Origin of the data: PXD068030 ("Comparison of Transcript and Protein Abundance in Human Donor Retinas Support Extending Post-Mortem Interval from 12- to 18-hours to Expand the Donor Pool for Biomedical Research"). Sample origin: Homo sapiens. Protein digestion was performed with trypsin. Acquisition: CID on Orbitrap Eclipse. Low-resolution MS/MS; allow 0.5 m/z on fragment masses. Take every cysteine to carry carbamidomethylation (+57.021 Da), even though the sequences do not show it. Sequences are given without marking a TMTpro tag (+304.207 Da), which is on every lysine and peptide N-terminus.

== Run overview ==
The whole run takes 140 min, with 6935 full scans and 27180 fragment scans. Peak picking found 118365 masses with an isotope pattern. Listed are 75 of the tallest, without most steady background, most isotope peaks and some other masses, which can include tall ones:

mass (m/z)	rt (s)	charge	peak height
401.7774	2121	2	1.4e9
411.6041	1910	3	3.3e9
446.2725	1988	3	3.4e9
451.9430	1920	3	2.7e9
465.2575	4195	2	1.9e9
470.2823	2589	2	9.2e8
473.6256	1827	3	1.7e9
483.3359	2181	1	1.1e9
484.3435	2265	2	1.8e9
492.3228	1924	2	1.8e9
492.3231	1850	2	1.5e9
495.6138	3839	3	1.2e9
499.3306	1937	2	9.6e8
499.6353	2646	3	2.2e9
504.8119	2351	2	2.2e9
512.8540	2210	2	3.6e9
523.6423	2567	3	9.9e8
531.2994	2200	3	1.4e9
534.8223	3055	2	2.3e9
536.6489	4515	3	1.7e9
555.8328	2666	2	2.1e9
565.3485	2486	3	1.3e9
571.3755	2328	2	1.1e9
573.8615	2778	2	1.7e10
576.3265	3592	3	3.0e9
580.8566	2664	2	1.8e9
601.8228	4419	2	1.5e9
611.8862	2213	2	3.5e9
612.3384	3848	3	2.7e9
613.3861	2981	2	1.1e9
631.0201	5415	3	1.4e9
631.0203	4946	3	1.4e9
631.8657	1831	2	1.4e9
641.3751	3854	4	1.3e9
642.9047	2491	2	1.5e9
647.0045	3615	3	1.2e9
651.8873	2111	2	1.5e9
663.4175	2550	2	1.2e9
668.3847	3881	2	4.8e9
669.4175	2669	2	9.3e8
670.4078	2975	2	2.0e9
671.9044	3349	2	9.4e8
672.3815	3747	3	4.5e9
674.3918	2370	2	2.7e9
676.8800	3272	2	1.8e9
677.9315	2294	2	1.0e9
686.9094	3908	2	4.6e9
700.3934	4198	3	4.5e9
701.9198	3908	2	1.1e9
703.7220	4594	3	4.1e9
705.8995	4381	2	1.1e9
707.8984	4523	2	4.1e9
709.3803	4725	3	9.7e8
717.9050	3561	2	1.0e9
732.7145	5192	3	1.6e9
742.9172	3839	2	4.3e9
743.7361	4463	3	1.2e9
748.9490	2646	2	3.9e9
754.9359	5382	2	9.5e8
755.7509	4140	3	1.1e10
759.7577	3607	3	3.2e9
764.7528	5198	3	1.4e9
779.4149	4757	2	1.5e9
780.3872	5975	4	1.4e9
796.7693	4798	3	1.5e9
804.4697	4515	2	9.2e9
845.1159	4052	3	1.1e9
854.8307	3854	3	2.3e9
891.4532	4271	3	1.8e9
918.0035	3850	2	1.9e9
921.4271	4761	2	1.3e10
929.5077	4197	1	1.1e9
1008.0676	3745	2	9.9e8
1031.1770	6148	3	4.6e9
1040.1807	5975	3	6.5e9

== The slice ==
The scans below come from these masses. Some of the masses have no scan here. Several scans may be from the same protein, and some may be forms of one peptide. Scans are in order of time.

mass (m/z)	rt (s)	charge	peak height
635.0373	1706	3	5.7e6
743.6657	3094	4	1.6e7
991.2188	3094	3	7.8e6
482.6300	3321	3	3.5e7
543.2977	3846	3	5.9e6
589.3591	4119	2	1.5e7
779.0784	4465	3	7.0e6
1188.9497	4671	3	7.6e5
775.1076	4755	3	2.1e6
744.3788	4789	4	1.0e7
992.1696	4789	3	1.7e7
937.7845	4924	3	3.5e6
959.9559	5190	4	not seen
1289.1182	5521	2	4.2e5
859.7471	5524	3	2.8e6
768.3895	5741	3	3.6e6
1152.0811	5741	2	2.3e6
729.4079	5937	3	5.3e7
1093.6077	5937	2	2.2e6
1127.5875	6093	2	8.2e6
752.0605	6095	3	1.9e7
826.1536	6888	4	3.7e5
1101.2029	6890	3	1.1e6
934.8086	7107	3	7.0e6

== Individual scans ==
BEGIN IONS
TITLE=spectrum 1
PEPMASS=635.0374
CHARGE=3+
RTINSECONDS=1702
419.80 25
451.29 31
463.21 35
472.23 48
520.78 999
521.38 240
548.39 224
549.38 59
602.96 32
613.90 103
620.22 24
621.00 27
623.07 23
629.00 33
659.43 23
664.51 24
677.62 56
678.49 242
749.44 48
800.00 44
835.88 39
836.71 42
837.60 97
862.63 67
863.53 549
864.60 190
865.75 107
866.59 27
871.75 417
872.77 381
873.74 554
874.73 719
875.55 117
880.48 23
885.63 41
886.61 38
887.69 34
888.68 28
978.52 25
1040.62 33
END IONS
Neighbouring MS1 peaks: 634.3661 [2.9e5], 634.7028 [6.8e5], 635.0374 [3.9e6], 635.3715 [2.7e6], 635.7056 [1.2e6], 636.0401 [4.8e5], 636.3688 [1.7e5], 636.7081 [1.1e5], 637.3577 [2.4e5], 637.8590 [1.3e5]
Putative peptide: TKSN(deam)GEEPK
Probability: 99%
Annotated peaks: 451.29: y1, 548.39: y2, 677.62: y3, 863.53: y5, 978.52: y6, 749.44: y8^2, 1040.62: b4, 520.78: b4^2, 613.90: b6^2, 678.49: b7^2, 659.43: y3-H2O, 864.60: y5+i

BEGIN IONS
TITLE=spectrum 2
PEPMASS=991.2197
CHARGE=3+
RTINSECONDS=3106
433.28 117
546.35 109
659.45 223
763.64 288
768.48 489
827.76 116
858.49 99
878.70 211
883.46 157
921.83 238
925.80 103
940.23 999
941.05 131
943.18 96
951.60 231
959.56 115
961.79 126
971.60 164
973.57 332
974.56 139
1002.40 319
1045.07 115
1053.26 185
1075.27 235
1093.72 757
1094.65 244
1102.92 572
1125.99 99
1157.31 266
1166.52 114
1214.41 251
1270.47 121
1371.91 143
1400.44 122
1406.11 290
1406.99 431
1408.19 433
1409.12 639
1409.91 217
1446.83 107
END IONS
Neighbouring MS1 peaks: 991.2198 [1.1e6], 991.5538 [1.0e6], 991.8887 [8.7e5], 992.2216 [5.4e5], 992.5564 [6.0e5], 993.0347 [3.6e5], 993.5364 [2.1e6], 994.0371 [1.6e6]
Putative peptide: QLIAQDNETEKPIDSETK
Probability: 99%
Annotated peaks: 768.48: y4, 883.46: y5, 1093.72: y7, 763.64: y8^2, 878.70: y10^2, 943.18: y11^2, 1157.31: y15^2, 1270.47: y17^2, 433.28: b1, 546.35: b2, 659.45: b3, 858.49: b5, 973.57: b6, 1446.83: b10, 940.23: b11^2, 1045.07: b13^2, 1102.92: b14^2, 974.56: b6+i, 1094.65: y7+i

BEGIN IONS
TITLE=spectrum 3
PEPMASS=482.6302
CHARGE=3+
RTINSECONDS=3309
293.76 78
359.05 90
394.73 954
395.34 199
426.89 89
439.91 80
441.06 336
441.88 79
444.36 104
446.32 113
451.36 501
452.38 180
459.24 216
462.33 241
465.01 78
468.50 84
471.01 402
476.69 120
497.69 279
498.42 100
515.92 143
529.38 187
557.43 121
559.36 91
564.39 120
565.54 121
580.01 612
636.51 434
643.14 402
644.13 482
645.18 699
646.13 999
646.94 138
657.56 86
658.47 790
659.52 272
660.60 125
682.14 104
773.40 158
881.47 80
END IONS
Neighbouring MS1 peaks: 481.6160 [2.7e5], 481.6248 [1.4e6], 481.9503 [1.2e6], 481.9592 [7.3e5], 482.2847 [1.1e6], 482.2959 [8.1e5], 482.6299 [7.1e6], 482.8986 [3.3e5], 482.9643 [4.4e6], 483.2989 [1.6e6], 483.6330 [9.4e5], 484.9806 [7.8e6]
Putative peptide: RLVDELQLR
Probability: 99%
Annotated peaks: 529.38: y4, 658.47: y5, 773.40: y6, 394.73: b4^2, 459.24: b5^2, 515.92: b6^2, 580.01: b7^2, 636.51: b8^2, 557.43: b2-NH3, 476.69: parent-H2O^3, 659.52: y5+i

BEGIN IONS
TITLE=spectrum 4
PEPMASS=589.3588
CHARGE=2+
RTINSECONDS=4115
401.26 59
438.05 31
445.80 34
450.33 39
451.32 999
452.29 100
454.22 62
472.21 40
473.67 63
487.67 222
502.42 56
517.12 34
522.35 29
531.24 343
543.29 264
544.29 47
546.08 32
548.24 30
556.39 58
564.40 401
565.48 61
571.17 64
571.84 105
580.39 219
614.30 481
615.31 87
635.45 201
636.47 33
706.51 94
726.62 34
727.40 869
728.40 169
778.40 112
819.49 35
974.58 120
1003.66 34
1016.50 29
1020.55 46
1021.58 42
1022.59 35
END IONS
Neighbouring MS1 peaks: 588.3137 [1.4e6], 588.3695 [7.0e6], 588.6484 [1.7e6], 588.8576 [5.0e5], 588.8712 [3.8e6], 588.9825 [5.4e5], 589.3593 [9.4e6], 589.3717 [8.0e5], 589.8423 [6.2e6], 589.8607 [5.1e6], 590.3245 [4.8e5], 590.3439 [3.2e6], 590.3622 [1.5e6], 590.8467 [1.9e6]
Putative peptide: QMAAALLR
Probability: 45%
Could also be: none of these, probability 55%
Annotated peaks: 401.26: y3, 472.21: y4, 543.29: y5, 614.30: y6, 564.40: b2, 635.45: b3, 706.51: b4, 1003.66: b7, 580.39: parent-H2O^2, 544.29: y5+i, 565.48: b2+i, 615.31: y6+i, 636.47: b3+i

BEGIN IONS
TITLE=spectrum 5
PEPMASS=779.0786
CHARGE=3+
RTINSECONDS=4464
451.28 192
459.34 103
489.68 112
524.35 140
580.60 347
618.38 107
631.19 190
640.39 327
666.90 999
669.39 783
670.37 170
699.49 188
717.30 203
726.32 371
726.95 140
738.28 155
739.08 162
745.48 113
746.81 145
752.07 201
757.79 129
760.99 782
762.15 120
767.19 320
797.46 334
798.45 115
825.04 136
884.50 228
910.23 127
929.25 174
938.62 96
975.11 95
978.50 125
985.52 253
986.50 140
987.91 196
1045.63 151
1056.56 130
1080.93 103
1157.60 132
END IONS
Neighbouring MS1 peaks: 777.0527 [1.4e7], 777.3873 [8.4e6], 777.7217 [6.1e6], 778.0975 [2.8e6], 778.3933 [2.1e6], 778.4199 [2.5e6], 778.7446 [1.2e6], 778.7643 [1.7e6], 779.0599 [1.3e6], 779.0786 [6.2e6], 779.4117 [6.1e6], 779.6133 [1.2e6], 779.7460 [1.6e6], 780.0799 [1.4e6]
Putative peptide: DENPFASLTATSQPIAAAAR
Probability: 90%
Annotated peaks: 459.34: y5, 669.39: y7, 797.46: y8, 884.50: y9, 985.52: y10, 1056.56: y11, 1157.60: y12, 978.50: b6, 640.39: b9^2, 726.32: b11^2, 1045.63: b18^2, 1080.93: b19^2, 666.90: b10-H2O^2, 760.99: b12-H2O^2, 825.04: b13-H2O^2, 670.37: y7+i, 798.45: y8+i, 986.50: y10+i

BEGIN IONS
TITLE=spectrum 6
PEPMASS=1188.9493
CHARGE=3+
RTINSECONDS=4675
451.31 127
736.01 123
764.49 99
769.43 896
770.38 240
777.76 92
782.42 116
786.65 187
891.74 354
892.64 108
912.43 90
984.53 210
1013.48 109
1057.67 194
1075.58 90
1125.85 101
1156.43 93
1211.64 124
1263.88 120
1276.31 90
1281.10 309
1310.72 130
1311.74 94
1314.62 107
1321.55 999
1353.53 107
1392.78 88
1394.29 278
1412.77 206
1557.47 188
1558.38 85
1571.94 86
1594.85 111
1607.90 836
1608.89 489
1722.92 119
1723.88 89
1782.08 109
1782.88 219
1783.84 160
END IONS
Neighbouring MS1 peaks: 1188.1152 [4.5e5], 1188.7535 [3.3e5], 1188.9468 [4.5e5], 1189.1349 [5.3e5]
Putative peptide: KLDDYLNTPLPEEIDAN(deam)TCGEDK picked at isotope +1
Probability: 80%
Could also be: none of these, probability 20%
Annotated peaks: 451.31: y1, 912.43: y5, 1013.48: y6, 1314.62: y9, 1782.88: y13, 736.01: b7^2, 1571.94: b8, 786.65: b8^2, 1782.08: b10, 1125.85: b14^2, 1276.31: b17^2, 1557.47: b22^2, 891.74: b10^2 or y13^2, 1783.84: y13+i

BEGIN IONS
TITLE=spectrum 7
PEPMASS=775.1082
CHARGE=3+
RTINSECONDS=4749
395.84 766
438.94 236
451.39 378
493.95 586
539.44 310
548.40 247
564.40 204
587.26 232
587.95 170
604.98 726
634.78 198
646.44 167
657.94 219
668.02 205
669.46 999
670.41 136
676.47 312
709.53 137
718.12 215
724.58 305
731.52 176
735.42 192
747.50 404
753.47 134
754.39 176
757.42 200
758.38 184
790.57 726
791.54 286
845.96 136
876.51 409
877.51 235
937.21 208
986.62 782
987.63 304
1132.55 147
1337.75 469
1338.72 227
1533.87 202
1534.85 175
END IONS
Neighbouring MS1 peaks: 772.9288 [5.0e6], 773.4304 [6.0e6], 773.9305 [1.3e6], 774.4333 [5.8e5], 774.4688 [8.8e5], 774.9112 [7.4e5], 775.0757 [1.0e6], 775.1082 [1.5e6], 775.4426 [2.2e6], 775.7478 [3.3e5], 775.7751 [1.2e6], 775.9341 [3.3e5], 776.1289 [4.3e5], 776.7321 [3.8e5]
Putative peptide: QTLTESMLEPVPELK
Probability: 90%
Annotated peaks: 451.39: y1, 564.40: y2, 790.57: y4, 395.84: y4^2, 986.62: y6, 493.95: y6^2, 548.40: b7^2, 604.98: b8^2, 1337.75: b9, 669.46: b9^2, 718.12: b10^2, 1533.87: b11, 676.47: y3-NH3, 731.52: b4-NH3, 539.44: b7-H2O^2, 937.21: b14^2 or y14-H2O^2, 791.54: y4+i, 987.63: y6+i, 1338.72: b9+i, 1534.85: b11+i

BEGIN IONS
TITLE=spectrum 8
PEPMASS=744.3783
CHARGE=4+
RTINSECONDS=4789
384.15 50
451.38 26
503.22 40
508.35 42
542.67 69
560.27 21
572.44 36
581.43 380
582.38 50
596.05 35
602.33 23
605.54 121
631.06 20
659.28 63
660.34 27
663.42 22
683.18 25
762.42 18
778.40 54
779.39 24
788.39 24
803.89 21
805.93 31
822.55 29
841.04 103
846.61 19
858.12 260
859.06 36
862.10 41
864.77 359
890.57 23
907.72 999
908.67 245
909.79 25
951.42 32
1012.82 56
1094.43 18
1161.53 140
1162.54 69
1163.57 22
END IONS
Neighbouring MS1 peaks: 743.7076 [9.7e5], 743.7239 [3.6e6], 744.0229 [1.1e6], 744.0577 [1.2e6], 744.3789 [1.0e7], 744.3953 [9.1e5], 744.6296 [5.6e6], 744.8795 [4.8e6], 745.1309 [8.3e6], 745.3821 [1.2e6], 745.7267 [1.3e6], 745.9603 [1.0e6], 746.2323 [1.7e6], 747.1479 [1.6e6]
Putative peptide: TTGVVLDSGDGVTHAVPIYEGFAMPH
Probability: 90%
Annotated peaks: 384.15: y3, 602.33: y5, 659.28: y6, 788.39: y7, 951.42: y8, 1161.53: y10, 581.43: y10^2, 663.42: b4, 762.42: b5, 822.55: b14^2, 858.12: b15^2, 907.72: b16^2, 1012.82: b18^2, 660.34: y6+i, 1162.54: y10+i

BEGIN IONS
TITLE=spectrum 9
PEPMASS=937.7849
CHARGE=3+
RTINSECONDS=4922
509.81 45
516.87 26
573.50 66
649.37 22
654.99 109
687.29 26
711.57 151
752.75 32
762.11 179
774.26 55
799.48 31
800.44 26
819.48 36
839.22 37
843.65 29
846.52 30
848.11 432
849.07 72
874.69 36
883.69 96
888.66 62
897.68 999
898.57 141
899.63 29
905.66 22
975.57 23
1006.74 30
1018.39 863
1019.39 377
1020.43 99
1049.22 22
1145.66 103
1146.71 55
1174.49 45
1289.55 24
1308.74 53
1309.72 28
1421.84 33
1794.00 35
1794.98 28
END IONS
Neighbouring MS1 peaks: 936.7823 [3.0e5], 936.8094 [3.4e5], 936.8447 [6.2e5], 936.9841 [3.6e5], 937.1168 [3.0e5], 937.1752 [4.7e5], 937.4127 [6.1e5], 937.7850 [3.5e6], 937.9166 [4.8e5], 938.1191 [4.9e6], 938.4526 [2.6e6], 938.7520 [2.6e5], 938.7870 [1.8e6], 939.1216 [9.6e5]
Putative peptide: IQSNVEGLYLTDGVPFSCCNPH
Probability: 90%
Annotated peaks: 687.29: y5, 774.26: y6, 1018.39: y8, 509.81: y8^2, 1174.49: y10, 1289.55: y11, 846.52: b5, 975.57: b6, 1145.66: b8, 1308.74: b9, 654.99: b9^2, 1421.84: b10, 711.57: b10^2, 762.11: b11^2, 819.48: b12^2, 848.11: b13^2, 1794.00: b14, 897.68: b14^2, 888.66: b14-H2O^2, 1019.39: y8+i, 1146.71: b8+i, 1309.72: b9+i, 1794.98: b14+i

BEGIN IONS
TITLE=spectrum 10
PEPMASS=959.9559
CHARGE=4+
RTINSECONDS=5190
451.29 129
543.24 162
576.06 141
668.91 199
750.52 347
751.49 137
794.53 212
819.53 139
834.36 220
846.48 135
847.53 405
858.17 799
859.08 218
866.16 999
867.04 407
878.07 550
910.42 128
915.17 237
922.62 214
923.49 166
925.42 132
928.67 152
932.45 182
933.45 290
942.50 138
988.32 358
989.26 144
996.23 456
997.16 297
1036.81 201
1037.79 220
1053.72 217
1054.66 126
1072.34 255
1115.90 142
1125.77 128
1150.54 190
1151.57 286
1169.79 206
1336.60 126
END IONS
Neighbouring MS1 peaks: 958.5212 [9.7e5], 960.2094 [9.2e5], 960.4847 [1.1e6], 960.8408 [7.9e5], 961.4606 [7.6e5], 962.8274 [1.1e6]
Putative peptide: no peptide assigned

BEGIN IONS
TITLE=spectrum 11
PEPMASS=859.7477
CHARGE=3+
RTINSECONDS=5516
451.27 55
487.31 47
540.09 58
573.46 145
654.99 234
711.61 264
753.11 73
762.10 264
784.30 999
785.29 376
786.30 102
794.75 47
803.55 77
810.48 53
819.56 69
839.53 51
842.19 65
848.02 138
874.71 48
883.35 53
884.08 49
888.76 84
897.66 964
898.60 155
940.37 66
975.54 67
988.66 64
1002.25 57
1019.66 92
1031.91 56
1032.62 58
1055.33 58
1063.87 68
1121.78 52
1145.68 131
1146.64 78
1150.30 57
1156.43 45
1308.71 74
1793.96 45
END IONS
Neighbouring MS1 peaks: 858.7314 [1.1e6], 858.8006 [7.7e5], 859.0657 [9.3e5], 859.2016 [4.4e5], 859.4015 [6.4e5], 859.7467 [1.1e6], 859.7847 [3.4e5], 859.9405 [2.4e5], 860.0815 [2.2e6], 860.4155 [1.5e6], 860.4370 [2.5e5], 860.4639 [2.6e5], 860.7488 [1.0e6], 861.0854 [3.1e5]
Against scan 9, this peptide measures about 234.11 Da lighter. Recurring here: that scan's b9, b9^2, b10^2, b11^2, b12^2, b13^2, b14 and b14^2. Shifted by that mass: that scan's y6 to 540.09 (y4 here), y8 to 784.30 (y6 here), y10 to 940.37 (y8 here), y11 to 1055.33 (y9 here).
Putative peptide: IQSNVEGLYLTDGVPFSCCN
Probability: 99%
Annotated peaks: 540.09: y4, 784.30: y6, 883.35: y7, 940.37: y8, 1055.33: y9, 1156.43: y10, 975.54: b6, 1032.62: b7, 1145.68: b8, 573.46: b8^2, 1308.71: b9, 654.99: b9^2, 711.61: b10^2, 762.10: b11^2, 819.56: b12^2, 848.02: b13^2, 1793.96: b14, 897.66: b14^2, 1019.66: b16^2, 753.11: b11-H2O^2, 810.48: b12-H2O^2, 888.76: b14-H2O^2, 785.29: y6+i, 1146.64: b8+i

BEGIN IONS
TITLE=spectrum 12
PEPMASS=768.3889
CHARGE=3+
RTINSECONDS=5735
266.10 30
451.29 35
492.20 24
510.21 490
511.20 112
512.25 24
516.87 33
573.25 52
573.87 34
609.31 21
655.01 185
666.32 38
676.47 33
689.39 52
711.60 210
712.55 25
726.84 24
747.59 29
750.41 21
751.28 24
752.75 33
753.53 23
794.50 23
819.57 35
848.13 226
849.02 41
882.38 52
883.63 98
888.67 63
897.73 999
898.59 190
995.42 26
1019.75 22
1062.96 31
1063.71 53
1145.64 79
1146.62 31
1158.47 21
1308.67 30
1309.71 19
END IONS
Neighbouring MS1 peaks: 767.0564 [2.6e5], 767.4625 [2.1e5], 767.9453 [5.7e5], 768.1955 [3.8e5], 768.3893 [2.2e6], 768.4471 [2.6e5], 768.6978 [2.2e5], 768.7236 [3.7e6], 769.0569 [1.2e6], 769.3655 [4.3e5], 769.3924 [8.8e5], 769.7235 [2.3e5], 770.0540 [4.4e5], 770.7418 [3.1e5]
Compared with scan 11, this peptide measures about 274.08 Da lighter. The peaks in common include scan 11's b8, b9, b9^2, b10^2, b12^2, b13^2, b14^2 and b16^2. Shifted by that mass: that scan's y4 to 266.10 (y2 here), y6 to 510.21 (y4 here), y7 to 609.31 (y5 here), y8 to 666.32 (y6 here), y10 to 882.38 (y8 here).
Putative peptide: IQSNVEGLYLTDGVPFSC
Probability: 90%
Annotated peaks: 266.10: y2, 510.21: y4, 609.31: y5, 666.32: y6, 882.38: y8, 995.42: y9, 1158.47: y10, 1145.64: b8, 1308.67: b9, 655.01: b9^2, 711.60: b10^2, 819.57: b12^2, 848.13: b13^2, 897.73: b14^2, 1019.75: b16^2, 492.20: y4-H2O, 888.67: b14-H2O^2, 511.20: y4+i, 1146.62: b8+i, 1309.71: b9+i

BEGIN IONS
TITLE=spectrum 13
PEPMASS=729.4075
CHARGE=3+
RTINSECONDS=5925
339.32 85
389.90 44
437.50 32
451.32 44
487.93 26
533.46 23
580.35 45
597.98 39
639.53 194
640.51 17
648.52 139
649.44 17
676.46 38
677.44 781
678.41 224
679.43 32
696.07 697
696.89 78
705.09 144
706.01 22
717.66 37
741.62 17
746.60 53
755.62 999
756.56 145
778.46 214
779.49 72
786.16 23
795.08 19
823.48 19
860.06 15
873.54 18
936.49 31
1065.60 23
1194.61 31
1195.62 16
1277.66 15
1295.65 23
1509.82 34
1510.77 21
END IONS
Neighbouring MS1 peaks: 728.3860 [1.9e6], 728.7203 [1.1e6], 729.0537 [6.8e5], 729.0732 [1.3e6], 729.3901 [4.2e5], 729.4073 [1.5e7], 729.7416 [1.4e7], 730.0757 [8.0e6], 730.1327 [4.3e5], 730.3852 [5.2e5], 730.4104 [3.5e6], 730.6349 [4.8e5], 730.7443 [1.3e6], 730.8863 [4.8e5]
Putative peptide: IEEFLEETLTPEK
Probability: 99%
Annotated peaks: 451.32: y1, 580.35: y2, 677.44: y3, 339.32: y3^2, 778.46: y4, 389.90: y4^2, 676.46: b3, 823.48: b4, 936.49: b5, 1065.60: b6, 533.46: b6^2, 1194.61: b7, 597.98: b7^2, 1295.65: b8, 648.52: b8^2, 705.09: b9^2, 1509.82: b10, 755.62: b10^2, 487.93: y6-H2O^2, 639.53: b8-H2O^2, 696.07: b9-H2O^2, 746.60: b10-H2O^2, 678.41: y3+i, 779.49: y4+i, 1195.62: b7+i

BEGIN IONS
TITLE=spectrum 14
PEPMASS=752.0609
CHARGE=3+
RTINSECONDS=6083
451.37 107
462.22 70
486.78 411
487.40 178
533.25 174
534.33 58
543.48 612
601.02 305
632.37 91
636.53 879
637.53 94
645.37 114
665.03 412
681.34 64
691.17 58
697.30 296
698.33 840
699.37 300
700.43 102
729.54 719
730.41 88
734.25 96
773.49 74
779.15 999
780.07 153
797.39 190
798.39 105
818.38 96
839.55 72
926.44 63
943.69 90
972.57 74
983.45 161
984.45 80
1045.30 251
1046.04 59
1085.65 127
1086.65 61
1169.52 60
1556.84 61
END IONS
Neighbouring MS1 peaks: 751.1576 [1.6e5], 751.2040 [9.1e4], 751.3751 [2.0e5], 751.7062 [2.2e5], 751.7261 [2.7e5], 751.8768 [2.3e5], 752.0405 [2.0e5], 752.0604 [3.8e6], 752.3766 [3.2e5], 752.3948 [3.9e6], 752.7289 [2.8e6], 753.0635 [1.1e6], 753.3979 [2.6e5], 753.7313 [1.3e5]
Putative peptide: NIIQQAIDAGEVPSYNAF
Probability: 99%
Annotated peaks: 698.33: y6, 797.39: y7, 926.44: y8, 983.45: y9, 1169.52: y11, 645.37: b3, 773.49: b4, 451.37: b5^2, 972.57: b6, 486.78: b6^2, 1085.65: b7, 543.48: b7^2, 636.53: b9^2, 665.03: b10^2, 729.54: b11^2, 1556.84: b12, 779.15: b12^2, 1045.30: b17^2, 681.34: y6-NH3, 818.38: b13-H2O^2, 943.69: b15-H2O^2, 699.37: y6+i, 798.39: y7+i, 984.45: y9+i, 1086.65: b7+i

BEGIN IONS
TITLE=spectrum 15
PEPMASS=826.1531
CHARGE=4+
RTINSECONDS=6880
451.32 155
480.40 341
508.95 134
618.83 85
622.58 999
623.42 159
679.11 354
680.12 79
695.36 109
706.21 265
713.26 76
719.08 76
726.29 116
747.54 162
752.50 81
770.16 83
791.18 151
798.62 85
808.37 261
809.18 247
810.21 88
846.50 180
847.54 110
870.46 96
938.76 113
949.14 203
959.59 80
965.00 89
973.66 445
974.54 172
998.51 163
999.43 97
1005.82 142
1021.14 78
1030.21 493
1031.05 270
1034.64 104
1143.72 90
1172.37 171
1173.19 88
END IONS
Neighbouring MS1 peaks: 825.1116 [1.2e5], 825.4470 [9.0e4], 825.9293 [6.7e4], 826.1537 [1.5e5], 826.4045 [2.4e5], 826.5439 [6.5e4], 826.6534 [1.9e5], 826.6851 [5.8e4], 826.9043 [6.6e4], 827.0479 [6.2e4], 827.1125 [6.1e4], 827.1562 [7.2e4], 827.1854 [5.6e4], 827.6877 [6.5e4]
Putative peptide: DVLDVIGQVLPEATTTAFEYEDEDGDR
Probability: 90%
Annotated peaks: 706.21: y6, 998.51: y8, 973.66: y17^2, 1030.21: y18^2, 1172.37: y21^2, 747.54: b4, 846.50: b5, 959.59: b6, 480.40: b6^2, 622.58: b9^2, 679.11: b10^2, 1021.14: y18-H2O^2, 1005.82: b17-H2O^2, 1143.72: y20^2 or b19-H2O^2, 847.54: b5+i, 999.43: y8+i

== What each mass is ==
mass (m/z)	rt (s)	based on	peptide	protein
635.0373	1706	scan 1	TKSN(deam)GEEPK	SLC1A3
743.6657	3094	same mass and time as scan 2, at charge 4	QLIAQDNETEKPIDSETK	SLC1A3
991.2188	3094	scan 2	QLIAQDNETEKPIDSETK	SLC1A3
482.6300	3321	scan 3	RLVDELQLR	ROM1
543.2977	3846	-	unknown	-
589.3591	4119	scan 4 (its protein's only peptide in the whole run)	QMAAALLR (only a guess)	RANBP6, if the peptide is right (rests on one peptide)
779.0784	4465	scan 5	DENPFASLTATSQPIAAAAR	UBE4B
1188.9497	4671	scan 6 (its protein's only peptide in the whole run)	KLDDYLNTPLPEEIDAN(deam)TCGEDK picked at isotope +1 (uncertain)	CLIC5, if the peptide is right (rests on one peptide)
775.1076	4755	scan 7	QTLTESMLEPVPELK	UBE4B
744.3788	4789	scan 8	TTGVVLDSGDGVTHAVPIYEGFAMPH	ACTR1B (or a close relative)
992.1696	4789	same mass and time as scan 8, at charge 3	TTGVVLDSGDGVTHAVPIYEGFAMPH	ACTR1B (or a close relative)
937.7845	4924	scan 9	IQSNVEGLYLTDGVPFSCCNPH	ROM1
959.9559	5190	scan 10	unknown	-
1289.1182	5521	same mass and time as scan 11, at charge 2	IQSNVEGLYLTDGVPFSCCN	ROM1
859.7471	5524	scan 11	IQSNVEGLYLTDGVPFSCCN	ROM1
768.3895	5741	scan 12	IQSNVEGLYLTDGVPFSC	ROM1
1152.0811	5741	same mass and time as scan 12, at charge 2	IQSNVEGLYLTDGVPFSC	ROM1
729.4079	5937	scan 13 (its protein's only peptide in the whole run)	IEEFLEETLTPEK	CLIC5 (rests on one peptide)
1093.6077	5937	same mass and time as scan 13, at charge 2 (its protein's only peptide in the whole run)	IEEFLEETLTPEK	CLIC5 (rests on one peptide)
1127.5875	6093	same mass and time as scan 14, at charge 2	NIIQQAIDAGEVPSYNAF	DNAJC9
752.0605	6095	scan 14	NIIQQAIDAGEVPSYNAF	DNAJC9
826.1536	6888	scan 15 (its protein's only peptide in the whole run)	DVLDVIGQVLPEATTTAFEYEDEDGDR	MAP2K5 (rests on one peptide)
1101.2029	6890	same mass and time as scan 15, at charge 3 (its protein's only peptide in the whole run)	DVLDVIGQVLPEATTTAFEYEDEDGDR	MAP2K5 (rests on one peptide)
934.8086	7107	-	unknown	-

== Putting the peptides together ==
- Scans 1 and 2: 2 peptides of Excitatory amino acid transporter 1 (SLC1A3, P43003). These scans cover residues 2-10 and 524-541 of its 542 residues.
- Scans 3, 9, 11 and 12: 4 peptides of Rod outer segment membrane protein 1 (ROM1, Q03395). These scans cover residues 157-165 and 199-220 of its 351 residues.
- Scans 5 and 7: 2 peptides of Ubiquitin conjugation factor E4 B (UBE4B, O95155). These scans cover residues 218-237 and 1273-1287 of its 1302 residues.